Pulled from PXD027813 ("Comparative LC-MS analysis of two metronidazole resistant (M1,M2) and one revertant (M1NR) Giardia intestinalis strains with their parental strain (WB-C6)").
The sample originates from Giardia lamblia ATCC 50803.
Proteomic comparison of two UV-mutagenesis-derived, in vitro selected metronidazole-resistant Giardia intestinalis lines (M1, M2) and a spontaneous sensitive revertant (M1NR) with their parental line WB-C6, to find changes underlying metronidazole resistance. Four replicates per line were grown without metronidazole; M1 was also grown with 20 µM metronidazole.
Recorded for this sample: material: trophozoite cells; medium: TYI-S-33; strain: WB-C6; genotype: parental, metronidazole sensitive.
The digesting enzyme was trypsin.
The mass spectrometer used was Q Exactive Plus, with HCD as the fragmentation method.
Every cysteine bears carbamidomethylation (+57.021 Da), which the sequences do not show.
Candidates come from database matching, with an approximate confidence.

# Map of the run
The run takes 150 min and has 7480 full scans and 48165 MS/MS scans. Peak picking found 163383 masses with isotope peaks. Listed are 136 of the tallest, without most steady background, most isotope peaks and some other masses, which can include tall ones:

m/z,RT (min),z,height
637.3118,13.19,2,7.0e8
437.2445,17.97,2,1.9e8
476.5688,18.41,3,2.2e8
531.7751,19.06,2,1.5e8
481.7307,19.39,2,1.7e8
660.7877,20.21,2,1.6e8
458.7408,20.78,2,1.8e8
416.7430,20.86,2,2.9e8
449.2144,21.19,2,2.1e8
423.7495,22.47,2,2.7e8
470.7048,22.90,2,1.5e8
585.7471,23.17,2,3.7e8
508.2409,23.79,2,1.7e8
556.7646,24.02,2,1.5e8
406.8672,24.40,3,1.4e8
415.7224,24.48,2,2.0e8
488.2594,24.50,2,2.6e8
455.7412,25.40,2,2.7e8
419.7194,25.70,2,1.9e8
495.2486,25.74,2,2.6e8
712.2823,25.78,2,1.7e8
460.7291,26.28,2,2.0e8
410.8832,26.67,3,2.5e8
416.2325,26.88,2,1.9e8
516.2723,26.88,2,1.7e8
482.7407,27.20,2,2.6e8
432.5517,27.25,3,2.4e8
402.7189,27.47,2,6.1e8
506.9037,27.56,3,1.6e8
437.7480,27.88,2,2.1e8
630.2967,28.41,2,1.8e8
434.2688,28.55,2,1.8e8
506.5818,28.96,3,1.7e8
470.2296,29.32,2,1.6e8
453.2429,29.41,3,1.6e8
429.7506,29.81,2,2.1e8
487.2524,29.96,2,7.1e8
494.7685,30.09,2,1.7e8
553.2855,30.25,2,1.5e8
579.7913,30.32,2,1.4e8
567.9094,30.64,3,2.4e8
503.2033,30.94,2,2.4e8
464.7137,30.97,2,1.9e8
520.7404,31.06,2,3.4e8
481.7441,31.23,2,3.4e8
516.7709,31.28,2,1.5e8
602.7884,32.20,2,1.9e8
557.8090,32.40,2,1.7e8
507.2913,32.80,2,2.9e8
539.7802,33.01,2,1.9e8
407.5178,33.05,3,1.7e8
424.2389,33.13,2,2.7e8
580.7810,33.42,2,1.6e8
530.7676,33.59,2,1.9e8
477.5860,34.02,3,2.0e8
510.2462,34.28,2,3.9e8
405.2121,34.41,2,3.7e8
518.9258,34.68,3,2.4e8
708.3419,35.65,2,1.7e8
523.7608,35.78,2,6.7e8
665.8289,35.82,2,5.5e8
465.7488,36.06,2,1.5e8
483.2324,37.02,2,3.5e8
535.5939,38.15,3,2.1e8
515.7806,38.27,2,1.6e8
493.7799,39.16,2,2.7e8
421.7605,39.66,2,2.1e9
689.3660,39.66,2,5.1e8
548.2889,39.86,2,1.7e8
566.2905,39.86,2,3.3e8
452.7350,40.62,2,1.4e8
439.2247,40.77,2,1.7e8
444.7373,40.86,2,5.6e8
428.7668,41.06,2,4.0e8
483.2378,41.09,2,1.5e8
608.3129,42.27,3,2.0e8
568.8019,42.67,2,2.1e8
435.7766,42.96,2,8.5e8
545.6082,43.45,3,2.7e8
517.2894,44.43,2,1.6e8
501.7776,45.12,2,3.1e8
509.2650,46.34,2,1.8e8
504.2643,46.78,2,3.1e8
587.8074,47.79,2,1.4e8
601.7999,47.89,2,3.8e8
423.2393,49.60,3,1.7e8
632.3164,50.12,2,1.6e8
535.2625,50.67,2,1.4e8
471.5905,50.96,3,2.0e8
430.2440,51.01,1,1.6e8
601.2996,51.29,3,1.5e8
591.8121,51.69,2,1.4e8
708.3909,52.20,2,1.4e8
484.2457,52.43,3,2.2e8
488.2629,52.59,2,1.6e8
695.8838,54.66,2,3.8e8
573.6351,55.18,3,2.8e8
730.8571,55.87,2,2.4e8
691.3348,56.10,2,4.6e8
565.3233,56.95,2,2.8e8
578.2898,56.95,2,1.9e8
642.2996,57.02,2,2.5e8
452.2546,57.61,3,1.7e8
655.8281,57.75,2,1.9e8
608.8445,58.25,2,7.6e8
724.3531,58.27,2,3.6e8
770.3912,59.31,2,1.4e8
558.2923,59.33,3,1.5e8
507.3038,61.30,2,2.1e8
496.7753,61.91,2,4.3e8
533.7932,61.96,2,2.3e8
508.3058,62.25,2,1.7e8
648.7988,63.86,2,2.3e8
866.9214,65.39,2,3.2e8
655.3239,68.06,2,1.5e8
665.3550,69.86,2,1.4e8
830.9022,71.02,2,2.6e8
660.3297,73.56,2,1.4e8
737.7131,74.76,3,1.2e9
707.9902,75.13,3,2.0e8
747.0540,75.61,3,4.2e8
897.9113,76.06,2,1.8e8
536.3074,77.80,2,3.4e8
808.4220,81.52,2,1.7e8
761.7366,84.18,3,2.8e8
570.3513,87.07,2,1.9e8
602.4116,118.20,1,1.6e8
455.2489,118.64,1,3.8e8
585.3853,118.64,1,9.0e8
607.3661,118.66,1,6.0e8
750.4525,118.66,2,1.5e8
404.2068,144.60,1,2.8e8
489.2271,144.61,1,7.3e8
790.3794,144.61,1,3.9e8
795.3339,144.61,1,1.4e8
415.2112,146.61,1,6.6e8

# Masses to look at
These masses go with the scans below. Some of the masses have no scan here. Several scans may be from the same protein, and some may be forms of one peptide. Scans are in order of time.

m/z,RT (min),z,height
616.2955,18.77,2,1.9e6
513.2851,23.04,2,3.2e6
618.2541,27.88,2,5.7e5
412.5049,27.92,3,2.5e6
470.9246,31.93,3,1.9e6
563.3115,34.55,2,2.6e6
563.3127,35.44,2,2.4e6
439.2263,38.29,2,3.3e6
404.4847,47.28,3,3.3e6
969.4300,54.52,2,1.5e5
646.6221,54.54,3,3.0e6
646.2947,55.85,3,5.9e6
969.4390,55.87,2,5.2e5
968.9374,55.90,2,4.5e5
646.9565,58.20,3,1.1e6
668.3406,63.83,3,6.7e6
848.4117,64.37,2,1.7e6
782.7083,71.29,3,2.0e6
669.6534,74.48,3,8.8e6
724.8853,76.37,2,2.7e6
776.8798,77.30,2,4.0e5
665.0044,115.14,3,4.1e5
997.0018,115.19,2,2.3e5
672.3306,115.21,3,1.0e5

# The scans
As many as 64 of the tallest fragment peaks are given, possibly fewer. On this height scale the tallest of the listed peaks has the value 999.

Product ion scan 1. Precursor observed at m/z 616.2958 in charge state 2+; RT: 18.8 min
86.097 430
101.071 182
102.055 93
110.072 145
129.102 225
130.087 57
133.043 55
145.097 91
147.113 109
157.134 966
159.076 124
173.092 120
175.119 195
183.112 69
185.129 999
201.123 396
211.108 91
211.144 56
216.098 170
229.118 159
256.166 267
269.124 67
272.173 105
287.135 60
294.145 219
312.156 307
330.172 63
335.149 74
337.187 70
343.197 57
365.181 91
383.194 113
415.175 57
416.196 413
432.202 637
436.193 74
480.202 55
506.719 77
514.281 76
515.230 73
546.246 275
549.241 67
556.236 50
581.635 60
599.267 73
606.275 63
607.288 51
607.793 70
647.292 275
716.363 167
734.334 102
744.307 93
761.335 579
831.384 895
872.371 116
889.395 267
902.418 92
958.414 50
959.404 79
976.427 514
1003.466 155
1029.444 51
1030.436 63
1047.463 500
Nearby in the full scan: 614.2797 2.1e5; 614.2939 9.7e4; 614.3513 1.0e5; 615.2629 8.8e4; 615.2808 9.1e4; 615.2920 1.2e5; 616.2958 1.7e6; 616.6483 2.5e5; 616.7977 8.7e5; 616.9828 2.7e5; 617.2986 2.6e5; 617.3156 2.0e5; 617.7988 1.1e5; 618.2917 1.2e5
Candidate peptides:
1. ALASQNTNPCR, probability 99%
Matched peaks:
y1 175.12
y2 335.15
y3 432.20
y4 546.25
y5 647.29
y6 761.34
y7 889.40
y8 976.43
y9 1047.46
b2 185.13
b3 256.17
b4 343.20
y3-NH3 415.18
y6-NH3 744.31
y7-NH3 872.37
y7-H2O++ 436.19
y8-H2O 958.41
y8-NH3 959.40
y8-NH3++ 480.20
y9-H2O 1029.44
y9-NH3 1030.44
y9-H2O++ 515.23
a2 157.13
precursor-H2O++ 607.29
int AS 159.08
int SQ 216.10
int ASQ-H2O 269.12
int ASQ 287.14
imm. L/I 86.10
imm. Q 101.07
imm. C(cam) 133.04
precursor-H2O++ 13C 607.79

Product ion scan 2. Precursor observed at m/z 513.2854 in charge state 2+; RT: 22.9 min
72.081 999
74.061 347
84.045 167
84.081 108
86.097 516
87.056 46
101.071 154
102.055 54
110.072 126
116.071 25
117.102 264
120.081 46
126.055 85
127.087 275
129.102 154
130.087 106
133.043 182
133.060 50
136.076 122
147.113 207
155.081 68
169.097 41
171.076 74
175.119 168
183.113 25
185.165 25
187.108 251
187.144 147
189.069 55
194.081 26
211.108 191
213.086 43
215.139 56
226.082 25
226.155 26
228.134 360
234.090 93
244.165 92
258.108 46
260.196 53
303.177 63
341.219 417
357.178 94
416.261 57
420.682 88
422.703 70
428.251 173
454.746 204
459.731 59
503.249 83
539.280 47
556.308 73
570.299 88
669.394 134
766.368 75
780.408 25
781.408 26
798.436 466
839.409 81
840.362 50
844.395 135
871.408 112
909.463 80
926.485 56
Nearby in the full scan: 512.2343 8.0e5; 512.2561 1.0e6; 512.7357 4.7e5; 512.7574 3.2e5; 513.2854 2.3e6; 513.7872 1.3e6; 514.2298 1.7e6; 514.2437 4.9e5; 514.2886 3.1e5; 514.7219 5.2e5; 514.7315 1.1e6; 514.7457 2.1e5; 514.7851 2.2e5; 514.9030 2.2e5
Candidate peptides:
1. VQEIQSPPK, probability 99%
Matched peaks:
y1 147.11
y2 244.17
y3 341.22
y4 428.25
y5 556.31
y6 669.39
y7 798.44
y8 926.49
b2 228.13
b3 357.18
y1-H2O 129.10
y1-NH3 130.09
y2-H2O 226.16
y5-NH3 539.28
y7-NH3 781.41
y8-NH3 909.46
y8-H2O++ 454.75
b2-NH3 211.11
int QE 258.11
imm. V 72.08
imm. E-H2O 84.05
imm. K-NH3 84.08
imm. L/I 86.10
imm. Q 101.07
imm. E 102.06

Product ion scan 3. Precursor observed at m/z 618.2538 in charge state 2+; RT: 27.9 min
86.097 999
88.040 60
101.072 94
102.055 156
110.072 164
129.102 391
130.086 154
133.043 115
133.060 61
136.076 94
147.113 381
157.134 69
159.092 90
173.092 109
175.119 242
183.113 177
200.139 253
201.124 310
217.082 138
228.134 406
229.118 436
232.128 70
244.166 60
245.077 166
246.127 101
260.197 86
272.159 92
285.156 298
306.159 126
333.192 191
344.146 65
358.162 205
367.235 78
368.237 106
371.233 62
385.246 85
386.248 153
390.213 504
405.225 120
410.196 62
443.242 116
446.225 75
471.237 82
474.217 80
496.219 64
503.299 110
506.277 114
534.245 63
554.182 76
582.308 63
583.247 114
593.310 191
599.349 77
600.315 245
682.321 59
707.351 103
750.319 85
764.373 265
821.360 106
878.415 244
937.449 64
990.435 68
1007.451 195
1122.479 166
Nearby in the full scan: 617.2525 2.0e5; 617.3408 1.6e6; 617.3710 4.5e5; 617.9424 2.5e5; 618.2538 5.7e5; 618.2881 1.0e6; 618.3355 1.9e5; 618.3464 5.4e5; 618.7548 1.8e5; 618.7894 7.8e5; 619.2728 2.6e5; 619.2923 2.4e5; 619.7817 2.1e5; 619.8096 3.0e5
Candidate peptides:
1. DEGDHVFCEK, probability 85%
2. anything else, probability 15%
Matched peaks:
y1 147.11
y4 583.25
y5 682.32
y6++ 410.20
y8++ 496.22
b2 245.08
b5 554.18
y1-H2O 129.10
y1-NH3 130.09
a1 88.04
a2 217.08
imm. E 102.06
imm. H 110.07
imm. C(cam) 133.04

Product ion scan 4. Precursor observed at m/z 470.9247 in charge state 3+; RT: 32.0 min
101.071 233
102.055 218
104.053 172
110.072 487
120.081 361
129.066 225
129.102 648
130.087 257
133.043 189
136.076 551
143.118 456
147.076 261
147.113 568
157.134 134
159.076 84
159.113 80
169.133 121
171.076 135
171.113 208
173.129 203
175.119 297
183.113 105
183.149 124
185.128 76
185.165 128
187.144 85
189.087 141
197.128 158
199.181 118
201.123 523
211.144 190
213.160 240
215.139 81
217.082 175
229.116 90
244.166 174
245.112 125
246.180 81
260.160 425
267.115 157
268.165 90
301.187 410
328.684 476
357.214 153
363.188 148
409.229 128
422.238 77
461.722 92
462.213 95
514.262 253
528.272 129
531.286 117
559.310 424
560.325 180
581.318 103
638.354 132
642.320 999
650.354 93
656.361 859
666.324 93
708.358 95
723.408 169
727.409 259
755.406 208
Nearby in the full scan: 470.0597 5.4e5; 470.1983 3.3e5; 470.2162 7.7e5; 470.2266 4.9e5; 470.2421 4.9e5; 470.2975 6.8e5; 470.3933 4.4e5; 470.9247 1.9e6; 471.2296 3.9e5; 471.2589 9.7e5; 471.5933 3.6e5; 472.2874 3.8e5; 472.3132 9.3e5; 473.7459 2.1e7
Candidate peptides:
1. ERVEQIPPVSEK, probability 99%
Matched peaks:
y1 147.11
y3 363.19
y5 559.31
y6 656.36
y6++ 328.68
b4 514.26
b5 642.32
b6 755.41
y1-H2O 129.10
y1-NH3 130.09
y6-H2O 638.35
a1 102.06
a6 727.41
imm. Q 101.07

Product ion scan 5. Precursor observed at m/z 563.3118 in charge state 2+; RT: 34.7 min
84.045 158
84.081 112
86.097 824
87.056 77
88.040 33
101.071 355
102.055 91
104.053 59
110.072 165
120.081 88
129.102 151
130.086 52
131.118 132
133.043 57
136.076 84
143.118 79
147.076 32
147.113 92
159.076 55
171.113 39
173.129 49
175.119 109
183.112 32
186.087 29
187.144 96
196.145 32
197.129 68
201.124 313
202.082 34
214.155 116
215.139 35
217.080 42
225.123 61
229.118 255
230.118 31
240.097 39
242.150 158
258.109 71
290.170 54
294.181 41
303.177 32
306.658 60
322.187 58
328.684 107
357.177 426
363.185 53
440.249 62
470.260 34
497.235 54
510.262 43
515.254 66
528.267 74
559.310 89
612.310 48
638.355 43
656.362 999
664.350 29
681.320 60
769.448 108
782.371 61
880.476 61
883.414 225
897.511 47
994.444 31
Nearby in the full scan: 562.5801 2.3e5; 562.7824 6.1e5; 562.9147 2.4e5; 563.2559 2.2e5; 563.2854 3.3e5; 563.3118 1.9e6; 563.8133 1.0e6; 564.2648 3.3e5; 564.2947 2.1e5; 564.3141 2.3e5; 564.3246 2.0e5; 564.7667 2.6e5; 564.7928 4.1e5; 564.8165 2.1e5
Against scan 4, the neutral mass is about 285.14 Da lighter. Recurring here: scan 4's y1, y3, y5, y6 and y6++. Shifted by that mass: scan 4's b4 to 229.12 (b2 here), b5 to 357.18 (b3 here), b6 to 470.26 (b4 here).
Candidate peptides:
1. VEQIPPVSEK, probability 99%
Matched peaks:
y1 147.11
y3 363.19
y5 559.31
y6 656.36
y6++ 328.68
y7 769.45
y8 897.51
b2 229.12
b3 357.18
b4 470.26
y1-H2O 129.10
y1-NH3 130.09
y6-H2O 638.36
y8-NH3 880.48
y8-H2O++ 440.25
a2 201.12
int PV 197.13
int QI-CO 214.16
int SE 217.08
int EQ-H2O 240.10
int QI 242.15
int EQ 258.11
int PPV 294.18
imm. E-H2O 84.05
imm. K-NH3 84.08
imm. L/I 86.10
imm. Q 101.07
imm. E 102.06

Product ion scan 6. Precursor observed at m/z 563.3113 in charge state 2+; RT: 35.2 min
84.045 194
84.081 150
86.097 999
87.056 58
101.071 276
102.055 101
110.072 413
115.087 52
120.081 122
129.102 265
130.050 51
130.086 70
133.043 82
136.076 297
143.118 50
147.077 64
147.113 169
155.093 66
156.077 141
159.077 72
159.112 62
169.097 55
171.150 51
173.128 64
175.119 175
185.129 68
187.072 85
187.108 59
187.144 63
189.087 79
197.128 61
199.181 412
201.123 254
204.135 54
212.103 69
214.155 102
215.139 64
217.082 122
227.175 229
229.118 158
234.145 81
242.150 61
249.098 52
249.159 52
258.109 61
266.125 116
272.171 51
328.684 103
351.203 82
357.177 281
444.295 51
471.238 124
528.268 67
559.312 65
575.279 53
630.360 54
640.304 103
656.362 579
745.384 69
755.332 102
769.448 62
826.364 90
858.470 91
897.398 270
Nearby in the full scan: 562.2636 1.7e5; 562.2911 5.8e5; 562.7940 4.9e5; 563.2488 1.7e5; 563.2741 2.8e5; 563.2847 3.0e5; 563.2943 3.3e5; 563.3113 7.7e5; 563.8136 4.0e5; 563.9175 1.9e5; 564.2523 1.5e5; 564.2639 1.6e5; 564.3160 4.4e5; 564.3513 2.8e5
The same precursor as scan 5. Shared peaks include that scan's b2, b3, y1, y5, y6, y6++ and y7.
Candidate peptides:
1. VEQIPPVSEK, probability 99%
Matched peaks:
y1 147.11
y5 559.31
y6 656.36
y6++ 328.68
y7 769.45
b2 229.12
b3 357.18
y1-H2O 129.10
y1-NH3 130.09
a2 201.12
imm. E-H2O 84.05
imm. K-NH3 84.08
imm. L/I 86.10
imm. Q 101.07
imm. E 102.06

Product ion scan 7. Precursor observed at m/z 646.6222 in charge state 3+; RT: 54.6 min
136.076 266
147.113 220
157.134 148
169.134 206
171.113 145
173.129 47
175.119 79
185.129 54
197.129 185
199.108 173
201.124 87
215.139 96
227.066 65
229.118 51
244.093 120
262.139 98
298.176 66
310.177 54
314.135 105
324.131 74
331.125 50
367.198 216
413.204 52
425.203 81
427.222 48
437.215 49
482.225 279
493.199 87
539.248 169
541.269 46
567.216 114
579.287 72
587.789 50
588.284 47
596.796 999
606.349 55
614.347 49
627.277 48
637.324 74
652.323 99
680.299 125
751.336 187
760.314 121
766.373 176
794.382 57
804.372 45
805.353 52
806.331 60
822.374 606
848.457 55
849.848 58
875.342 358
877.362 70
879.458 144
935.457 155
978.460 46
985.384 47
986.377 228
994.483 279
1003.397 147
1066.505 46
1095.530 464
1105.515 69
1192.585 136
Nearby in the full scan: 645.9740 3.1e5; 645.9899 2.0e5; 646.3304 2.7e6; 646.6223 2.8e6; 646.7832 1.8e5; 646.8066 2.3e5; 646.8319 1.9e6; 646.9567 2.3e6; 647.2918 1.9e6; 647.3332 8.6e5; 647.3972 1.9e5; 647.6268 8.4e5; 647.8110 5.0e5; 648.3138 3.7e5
Candidate peptides:
1. DQGEHIAAIQDDYN[Deamidated]GYK, probability 99%
Matched peaks:
y1 147.11
y2 310.18
y3 367.20
y4 482.23
y6 760.31
y7 875.34
y8 1003.40
b2 244.09
b5 567.22
b6 680.30
b7 751.34
b8 822.37
b9 935.46
y8-H2O 985.38
y8-NH3 986.38
y8-H2O++ 493.20
b2-NH3 227.07
b8-NH3 805.35
b15-NH3++ 806.33
a8 794.38
int IA-CO 157.13
int IA 185.13
int GEH 324.13
int GEHI 437.22
imm. Y 136.08

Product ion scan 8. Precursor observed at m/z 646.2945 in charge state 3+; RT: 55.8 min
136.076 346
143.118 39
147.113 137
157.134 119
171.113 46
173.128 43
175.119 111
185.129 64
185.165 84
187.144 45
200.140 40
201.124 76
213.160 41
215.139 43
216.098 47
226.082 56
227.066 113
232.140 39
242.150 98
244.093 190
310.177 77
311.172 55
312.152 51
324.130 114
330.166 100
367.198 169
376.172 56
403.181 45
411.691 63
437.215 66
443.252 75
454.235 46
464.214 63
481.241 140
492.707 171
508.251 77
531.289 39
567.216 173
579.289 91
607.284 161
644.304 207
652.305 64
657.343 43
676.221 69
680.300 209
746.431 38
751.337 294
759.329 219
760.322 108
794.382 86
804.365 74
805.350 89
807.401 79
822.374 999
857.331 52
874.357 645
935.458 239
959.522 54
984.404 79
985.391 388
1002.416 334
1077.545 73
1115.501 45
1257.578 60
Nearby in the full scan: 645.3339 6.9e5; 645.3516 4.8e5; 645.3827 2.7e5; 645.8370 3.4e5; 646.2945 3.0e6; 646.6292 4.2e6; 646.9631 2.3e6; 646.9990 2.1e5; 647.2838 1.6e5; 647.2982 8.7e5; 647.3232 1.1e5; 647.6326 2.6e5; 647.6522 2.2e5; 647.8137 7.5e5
Against scan 7, the neutral mass is about 0.98 Da lighter. The peaks in common include that scan's b5, b6, b7, b8, b9, y1, y2 and y3. Moved by the same mass: scan 7's y4 to 481.24, y6 to 759.33, y7 to 874.36, y8 to 1002.42.
Candidate peptides:
1. DQGEHIAAIQDDYNGYK, probability 99%
Matched peaks:
y1 147.11
y2 310.18
y3 367.20
y4 481.24
y5 644.30
y6 759.33
y7 874.36
y8 1002.42
y9 1115.50
y11 1257.58
b2 244.09
b5 567.22
b6 680.30
b7 751.34
b7++ 376.17
b8 822.37
b8++ 411.69
b9 935.46
y4-NH3 464.21
y7-NH3 857.33
y8-H2O 984.40
y8-NH3 985.39
y8-H2O++ 492.71
b2-H2O 226.08
b2-NH3 227.07
b8-H2O 804.37
b8-NH3 805.35
b8-NH3++ 403.18
a2 216.10
a6 652.31
a8 794.38
int IA-CO 157.13
int IA 185.13
int IQ 242.15
int GEH 324.13
int GEHI 437.22
imm. Y 136.08

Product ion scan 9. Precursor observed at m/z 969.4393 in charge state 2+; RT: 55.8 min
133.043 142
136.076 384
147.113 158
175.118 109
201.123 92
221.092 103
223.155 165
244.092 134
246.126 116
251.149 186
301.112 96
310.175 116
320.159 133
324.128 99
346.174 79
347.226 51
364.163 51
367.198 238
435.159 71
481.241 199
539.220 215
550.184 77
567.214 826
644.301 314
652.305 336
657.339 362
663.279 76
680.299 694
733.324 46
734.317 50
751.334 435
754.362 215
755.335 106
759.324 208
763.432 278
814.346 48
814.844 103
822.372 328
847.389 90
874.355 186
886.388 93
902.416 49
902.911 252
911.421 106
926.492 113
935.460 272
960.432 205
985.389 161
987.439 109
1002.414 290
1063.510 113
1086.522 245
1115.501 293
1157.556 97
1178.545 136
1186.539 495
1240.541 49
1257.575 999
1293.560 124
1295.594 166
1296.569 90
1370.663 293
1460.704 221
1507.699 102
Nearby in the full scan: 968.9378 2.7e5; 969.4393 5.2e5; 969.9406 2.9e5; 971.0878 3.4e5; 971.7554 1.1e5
Candidate peptides:
1. DQGEHIAAIQDDYNGYK with an M+1 precursor, probability 99%
Matched peaks:
y1 147.11
y2 310.18
y3 367.20
y4 481.24
y5 644.30
y6 759.32
y7 874.36
y8 1002.41
y9 1115.50
y10 1186.54
y11 1257.58
y12 1370.66
y13 1507.70
y13++ 754.36
y15++ 847.39
y16++ 911.42
b2 244.09
b3 301.11
b5 567.21
b6 680.30
b7 751.33
b8 822.37
b9 935.46
b10 1063.51
b11 1178.55
b12 1293.56
b15++ 814.35
y8-NH3 985.39
y11-NH3 1240.54
y16-H2O++ 902.42
y16-NH3++ 902.91
b5-NH3 550.18
b6-NH3 663.28
b7-H2O 733.32
b7-NH3 734.32
a5 539.22
a6 652.31
precursor-NH3++ 960.43
int GY 221.09
int HI-CO 223.16
int HI 251.15
int GEH 324.13
imm. Y 136.08
b15++ 13C 814.84

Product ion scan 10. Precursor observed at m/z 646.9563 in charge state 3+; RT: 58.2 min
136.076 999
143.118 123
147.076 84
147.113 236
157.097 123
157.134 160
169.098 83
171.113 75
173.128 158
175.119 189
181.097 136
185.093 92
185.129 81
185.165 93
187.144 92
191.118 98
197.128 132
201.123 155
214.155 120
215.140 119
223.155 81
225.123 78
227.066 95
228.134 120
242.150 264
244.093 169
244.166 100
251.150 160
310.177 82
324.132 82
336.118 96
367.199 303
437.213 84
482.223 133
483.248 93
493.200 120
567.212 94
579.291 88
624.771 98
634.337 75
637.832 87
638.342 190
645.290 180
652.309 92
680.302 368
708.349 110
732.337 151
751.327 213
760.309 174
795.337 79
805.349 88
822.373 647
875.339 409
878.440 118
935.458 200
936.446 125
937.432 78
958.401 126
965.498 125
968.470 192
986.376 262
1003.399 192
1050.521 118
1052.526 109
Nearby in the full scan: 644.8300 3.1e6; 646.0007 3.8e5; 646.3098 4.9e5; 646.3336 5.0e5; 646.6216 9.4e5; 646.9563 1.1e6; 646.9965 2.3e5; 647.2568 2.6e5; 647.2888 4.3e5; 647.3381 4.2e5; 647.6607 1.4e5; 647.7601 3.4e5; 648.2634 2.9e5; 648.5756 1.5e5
Candidate peptides:
1. DQGEHIAAIQDDYN[Deamidated]GYK with an M+1 precursor, probability 90%
Matched peaks:
y1 147.11
y2 310.18
y3 367.20
y4 482.22
y5 645.29
y6 760.31
y7 875.34
y8 1003.40
b2 244.09
b5 567.21
b6 680.30
b7 751.33
b8 822.37
b9 935.46
y2-NH3++ 147.08
y8-NH3 986.38
y8-H2O++ 493.20
b2-NH3 227.07
b8-NH3 805.35
a6 652.31
int IA-CO 157.13
int IA 185.13
int IQ-CO 214.16
int HI-CO 223.16
int IQ 242.15
int HI 251.15
int GEH 324.13
int YN[Deamidated]G 336.12
int GEHI 437.21
imm. Y 136.08

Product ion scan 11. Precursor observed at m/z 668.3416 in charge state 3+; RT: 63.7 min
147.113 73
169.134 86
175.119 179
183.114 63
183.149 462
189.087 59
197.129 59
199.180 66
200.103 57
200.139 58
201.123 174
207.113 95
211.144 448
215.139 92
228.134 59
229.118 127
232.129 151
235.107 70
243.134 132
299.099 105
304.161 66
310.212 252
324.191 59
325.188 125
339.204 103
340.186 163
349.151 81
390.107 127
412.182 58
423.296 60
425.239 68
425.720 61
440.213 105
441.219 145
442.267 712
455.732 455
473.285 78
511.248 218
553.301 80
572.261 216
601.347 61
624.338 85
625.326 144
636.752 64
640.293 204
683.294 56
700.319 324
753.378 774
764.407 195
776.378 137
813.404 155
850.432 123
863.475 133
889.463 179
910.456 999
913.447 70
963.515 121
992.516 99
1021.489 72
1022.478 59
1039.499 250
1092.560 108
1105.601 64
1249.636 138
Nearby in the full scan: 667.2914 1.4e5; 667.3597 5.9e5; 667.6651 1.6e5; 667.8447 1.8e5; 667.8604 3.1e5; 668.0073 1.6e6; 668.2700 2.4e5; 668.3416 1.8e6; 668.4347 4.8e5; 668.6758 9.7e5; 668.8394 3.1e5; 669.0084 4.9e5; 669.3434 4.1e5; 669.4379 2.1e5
Candidate peptides:
1. LPVQDAEPIEPLQMHER with an M+1 precursor, probability 95%
Matched peaks:
y1 175.12
y2 304.16
y3 441.22
y4 572.26
y5 700.32
y6 813.40
y7 910.46
y7++ 455.73
y8 1039.50
y10 1249.64
y10++ 625.33
b2 211.14
b3 310.21
b5 553.30
b6 624.34
b7 753.38
b8 850.43
b9 963.52
b10 1092.56
y5-NH3 683.29
y8-H2O 1021.49
y8-NH3 1022.48
y8-H2O++ 511.25
a2 183.15
int PV-CO 169.13
int PV 197.13
int VQ-CO 200.14
int IE-CO 215.14
int VQ 228.13
int IE 243.13
int PVQ 325.19
int PLQ 339.20
int EPI 340.19
int PVQD 440.21
int PVQDAE 640.29

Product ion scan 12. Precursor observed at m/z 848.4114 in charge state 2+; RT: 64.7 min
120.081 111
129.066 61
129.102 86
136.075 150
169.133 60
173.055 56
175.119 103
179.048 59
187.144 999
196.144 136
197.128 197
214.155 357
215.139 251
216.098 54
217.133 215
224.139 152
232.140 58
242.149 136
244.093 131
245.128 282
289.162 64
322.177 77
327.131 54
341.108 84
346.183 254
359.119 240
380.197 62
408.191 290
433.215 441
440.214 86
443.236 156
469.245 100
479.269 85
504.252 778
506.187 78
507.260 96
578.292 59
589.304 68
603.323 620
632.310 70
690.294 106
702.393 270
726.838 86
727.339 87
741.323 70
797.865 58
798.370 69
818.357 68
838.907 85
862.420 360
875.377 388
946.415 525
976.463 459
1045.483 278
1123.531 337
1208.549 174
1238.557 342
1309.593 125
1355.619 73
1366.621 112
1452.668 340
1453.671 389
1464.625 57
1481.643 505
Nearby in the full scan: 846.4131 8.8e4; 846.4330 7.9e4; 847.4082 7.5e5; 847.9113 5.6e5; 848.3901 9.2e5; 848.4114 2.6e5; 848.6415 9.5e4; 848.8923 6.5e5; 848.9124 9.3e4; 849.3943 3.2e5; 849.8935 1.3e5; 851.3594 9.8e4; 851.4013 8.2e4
Candidate peptides: unknown

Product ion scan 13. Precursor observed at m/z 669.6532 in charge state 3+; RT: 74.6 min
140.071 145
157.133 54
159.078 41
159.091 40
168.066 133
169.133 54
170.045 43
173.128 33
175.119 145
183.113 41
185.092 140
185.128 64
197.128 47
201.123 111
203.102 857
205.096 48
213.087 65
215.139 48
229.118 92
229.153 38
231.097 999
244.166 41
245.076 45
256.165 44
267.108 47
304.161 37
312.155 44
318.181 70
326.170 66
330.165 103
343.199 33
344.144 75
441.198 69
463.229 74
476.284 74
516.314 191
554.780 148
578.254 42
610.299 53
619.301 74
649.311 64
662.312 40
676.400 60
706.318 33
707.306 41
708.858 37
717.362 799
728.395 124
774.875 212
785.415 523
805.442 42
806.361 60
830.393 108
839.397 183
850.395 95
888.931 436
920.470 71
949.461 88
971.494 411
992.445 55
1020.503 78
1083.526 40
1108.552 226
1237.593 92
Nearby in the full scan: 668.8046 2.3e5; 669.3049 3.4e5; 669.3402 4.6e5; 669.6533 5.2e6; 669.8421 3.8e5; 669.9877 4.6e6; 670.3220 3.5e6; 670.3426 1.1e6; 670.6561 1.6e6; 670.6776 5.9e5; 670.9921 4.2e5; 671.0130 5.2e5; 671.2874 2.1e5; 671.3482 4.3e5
Candidate peptides:
1. TEVEDPVEHWGPDLVER, probability 99%
Matched peaks:
y1 175.12
y2 304.16
y4 516.31
y6 728.40
y7 785.42
y8 971.49
y9 1108.55
y9++ 554.78
y10 1237.59
y10++ 619.30
y12++ 717.36
y13++ 774.88
y14++ 839.40
y15++ 888.93
b2 231.10
b3 330.17
y10-H2O++ 610.30
y14-H2O++ 830.39
b2-H2O 213.09
b3-H2O 312.16
b4-H2O 441.20
a2 203.10
int PV-CO 169.13
int PV 197.13
int EV-CO 201.12
int EV 229.12
int ED 245.08
int EH 267.11
int PVE 326.17
int VED 344.14
int PVEH 463.23
int PVEHW 649.31
imm. W 159.09

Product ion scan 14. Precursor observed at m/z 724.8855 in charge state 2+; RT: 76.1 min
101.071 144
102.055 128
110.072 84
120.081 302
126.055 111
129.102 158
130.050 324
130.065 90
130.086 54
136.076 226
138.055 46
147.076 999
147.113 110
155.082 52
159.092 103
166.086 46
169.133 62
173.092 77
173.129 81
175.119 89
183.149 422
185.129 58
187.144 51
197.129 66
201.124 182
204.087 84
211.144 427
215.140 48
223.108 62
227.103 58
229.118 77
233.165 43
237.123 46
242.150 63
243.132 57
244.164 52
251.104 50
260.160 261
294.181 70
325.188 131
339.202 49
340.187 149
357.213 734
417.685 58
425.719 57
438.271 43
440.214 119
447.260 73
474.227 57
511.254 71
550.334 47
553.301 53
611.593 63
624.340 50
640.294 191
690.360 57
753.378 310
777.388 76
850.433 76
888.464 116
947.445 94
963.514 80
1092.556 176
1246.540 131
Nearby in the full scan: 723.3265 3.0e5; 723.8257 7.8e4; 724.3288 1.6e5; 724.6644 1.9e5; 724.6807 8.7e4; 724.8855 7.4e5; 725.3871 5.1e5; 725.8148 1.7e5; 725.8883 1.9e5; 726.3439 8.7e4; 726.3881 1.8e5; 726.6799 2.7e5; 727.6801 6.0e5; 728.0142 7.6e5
Candidate peptides:
1. LPVQDAEPIEPLQ, probability 99%
Matched peaks:
y1 147.08
y2 260.16
y3 357.21
b2 211.14
b4 438.27
b5 553.30
b6 624.34
b7 753.38
b8 850.43
b9 963.51
b10 1092.56
y1-NH3 130.05
y2-H2O 242.15
y2-NH3 243.13
y3-H2O 339.20
y3-NH3 340.19
a2 183.15
int PV-CO 169.13
int PV 197.13
int EP 227.10
int PVQ 325.19
int PVQD 440.21
int PVQDA 511.25
int PVQDAE 640.29
imm. Q 101.07
imm. E 102.06

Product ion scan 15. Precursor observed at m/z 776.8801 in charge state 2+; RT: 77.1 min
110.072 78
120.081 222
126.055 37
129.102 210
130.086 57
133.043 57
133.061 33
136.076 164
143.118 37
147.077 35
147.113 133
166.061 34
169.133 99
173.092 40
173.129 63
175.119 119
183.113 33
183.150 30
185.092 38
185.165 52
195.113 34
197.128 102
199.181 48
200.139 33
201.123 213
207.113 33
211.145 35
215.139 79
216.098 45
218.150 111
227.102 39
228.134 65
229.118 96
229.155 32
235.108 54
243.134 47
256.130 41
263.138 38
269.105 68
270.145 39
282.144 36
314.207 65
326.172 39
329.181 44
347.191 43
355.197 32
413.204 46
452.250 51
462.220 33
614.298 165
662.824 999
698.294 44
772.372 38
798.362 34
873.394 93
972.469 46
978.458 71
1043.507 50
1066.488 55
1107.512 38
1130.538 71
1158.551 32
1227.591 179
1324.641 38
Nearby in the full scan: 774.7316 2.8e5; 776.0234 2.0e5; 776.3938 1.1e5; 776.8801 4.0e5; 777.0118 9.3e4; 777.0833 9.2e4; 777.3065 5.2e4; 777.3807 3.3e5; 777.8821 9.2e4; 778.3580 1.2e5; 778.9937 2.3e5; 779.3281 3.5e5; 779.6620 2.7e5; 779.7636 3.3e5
Candidate peptides:
1. DLPPSAVTFYDEAK, probability 99%
Matched peaks:
y1 147.11
y2 218.15
y3 347.19
y4 462.22
y7 873.39
y8 972.47
y9 1043.51
y10 1130.54
y11 1227.59
y11++ 614.30
y12 1324.64
y12++ 662.82
b2 229.12
b3 326.17
y1-H2O 129.10
y1-NH3 130.09
y2-H2O 200.14
y3-H2O 329.18
a2 201.12
int LP-CO 183.15
int PS 185.09
int PP 195.11
int LP 211.15
int PSA 256.13
int PPS 282.14
int PSAV 355.20
int PPSAV 452.25
imm. F 120.08
imm. Y 136.08

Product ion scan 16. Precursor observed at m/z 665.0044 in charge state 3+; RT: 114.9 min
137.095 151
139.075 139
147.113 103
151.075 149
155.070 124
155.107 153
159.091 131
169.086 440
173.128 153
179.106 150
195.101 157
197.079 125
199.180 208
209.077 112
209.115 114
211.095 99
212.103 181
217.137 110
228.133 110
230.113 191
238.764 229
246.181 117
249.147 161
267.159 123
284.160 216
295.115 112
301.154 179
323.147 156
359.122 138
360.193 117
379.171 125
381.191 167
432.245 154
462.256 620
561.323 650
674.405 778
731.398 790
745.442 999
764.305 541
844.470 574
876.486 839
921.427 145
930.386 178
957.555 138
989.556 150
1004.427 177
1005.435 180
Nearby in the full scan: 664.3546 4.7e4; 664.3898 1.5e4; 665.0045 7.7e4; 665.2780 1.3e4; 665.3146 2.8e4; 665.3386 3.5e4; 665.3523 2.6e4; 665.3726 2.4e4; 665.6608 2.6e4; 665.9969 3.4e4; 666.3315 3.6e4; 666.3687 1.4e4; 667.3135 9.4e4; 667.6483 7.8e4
Candidate peptides:
1. ASAAMLGDSEAIMAIVSEVK, probability 99%
Matched peaks:
y1 147.11
y2 246.18
y4 462.26
y5 561.32
y6 674.41
y7 745.44
y8 876.49
y9 989.56
b3 230.11
b4 301.15
b11 1004.43
b3-H2O 212.10
b11 13C 1005.44

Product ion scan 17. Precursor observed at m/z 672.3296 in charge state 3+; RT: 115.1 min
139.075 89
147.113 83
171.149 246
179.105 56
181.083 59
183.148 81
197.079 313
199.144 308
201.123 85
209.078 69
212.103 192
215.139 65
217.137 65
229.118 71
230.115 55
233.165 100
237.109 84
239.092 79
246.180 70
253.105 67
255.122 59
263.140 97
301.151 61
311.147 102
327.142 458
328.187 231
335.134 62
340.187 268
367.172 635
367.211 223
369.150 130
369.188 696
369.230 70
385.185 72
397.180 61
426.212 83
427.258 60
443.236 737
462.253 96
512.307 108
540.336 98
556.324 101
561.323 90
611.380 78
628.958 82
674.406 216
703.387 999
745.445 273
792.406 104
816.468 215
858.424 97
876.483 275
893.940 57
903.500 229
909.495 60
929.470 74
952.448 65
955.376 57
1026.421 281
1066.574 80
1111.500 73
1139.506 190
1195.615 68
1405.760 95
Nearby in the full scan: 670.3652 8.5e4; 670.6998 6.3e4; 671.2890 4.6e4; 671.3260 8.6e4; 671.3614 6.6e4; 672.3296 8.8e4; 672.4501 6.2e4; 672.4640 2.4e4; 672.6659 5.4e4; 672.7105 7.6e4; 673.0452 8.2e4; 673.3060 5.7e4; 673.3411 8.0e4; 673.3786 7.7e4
Relative to scan 16, the neutral mass is about 21.98 Da heavier. The peaks in common include that scan's b4, y1, y2, y4, y5, y6, y7 and y8. Shifted by that mass: that scan's b11 to 1026.42.
Candidate peptides:
1. ASAAMLGDSEAIMAIVSEVK with a sodium ion in place of a proton (+21.982 Da) (unlocalised), probability 90%
Matched peaks:
y1 147.11
y2 246.18
y4 462.25
y5 561.32
y6 674.41
y7 745.45
y8 876.48
y15++ 792.41
b3 230.12
b4 301.15
b10 955.38
b11 1026.42
b12 1139.51
b3-H2O 212.10
a12 1111.50

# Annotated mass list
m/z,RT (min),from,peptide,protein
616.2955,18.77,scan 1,ALASQNTNPCR,DRAP deaminase (A8BNG7)
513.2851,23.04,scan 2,VQEIQSPPK,Flagellar exit site protein (A8BCE5)
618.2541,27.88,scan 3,DEGDHVFCEK,DRAP deaminase (A8BNG7)
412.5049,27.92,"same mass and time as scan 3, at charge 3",DEGDHVFCEK,DRAP deaminase (A8BNG7)
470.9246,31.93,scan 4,ERVEQIPPVSEK,Flagellar exit site protein (A8BCE5)
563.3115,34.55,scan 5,VEQIPPVSEK,Flagellar exit site protein (A8BCE5)
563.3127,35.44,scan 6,VEQIPPVSEK,Flagellar exit site protein (A8BCE5)
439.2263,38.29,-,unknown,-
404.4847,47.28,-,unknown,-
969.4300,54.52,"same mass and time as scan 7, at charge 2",DQGEHIAAIQDDYN[Deamidated]GYK,Flagellar exit site protein (A8BCE5)
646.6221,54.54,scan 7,DQGEHIAAIQDDYN[Deamidated]GYK,Flagellar exit site protein (A8BCE5)
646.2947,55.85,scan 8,DQGEHIAAIQDDYNGYK,Flagellar exit site protein (A8BCE5)
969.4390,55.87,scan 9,DQGEHIAAIQDDYNGYK with an M+1 precursor,Flagellar exit site protein (A8BCE5)
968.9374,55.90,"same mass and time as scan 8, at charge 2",DQGEHIAAIQDDYNGYK,Flagellar exit site protein (A8BCE5)
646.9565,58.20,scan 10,DQGEHIAAIQDDYN[Deamidated]GYK with an M+1 precursor,Flagellar exit site protein (A8BCE5)
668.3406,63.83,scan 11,LPVQDAEPIEPLQMHER with an M+1 precursor,Flagellar exit site protein (A8BCE5)
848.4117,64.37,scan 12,unknown,-
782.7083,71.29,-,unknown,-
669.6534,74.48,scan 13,TEVEDPVEHWGPDLVER,Flagellar exit site protein (A8BCE5)
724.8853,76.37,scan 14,LPVQDAEPIEPLQ,Flagellar exit site protein (A8BCE5)
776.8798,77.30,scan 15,DLPPSAVTFYDEAK,DRAP deaminase (A8BNG7)
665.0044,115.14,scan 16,ASAAMLGDSEAIMAIVSEVK,Flagellar exit site protein (A8BCE5)
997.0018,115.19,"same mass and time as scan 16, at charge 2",ASAAMLGDSEAIMAIVSEVK,Flagellar exit site protein (A8BCE5)
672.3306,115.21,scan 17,ASAAMLGDSEAIMAIVSEVK with a sodium ion in place of a proton (+21.982 Da) (unlocalised),Flagellar exit site protein (A8BCE5)

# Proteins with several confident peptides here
- Scans 1, 3 and 15: 3 peptides of DRAP deaminase (GL50803_0016328, A8BNG7). These scans cover residues 147-156, 467-477 and 489-502 of its 568 residues.
- Scans 2, 4, 5, 6, 7, 8, 9, 10, 11, 13, 14, 16 and 17: 8 peptides of Flagellar exit site protein (GL50803_008855, A8BCE5). These scans cover residues 607-626, 638-654, 735-772 and 776-792 of its 932 residues.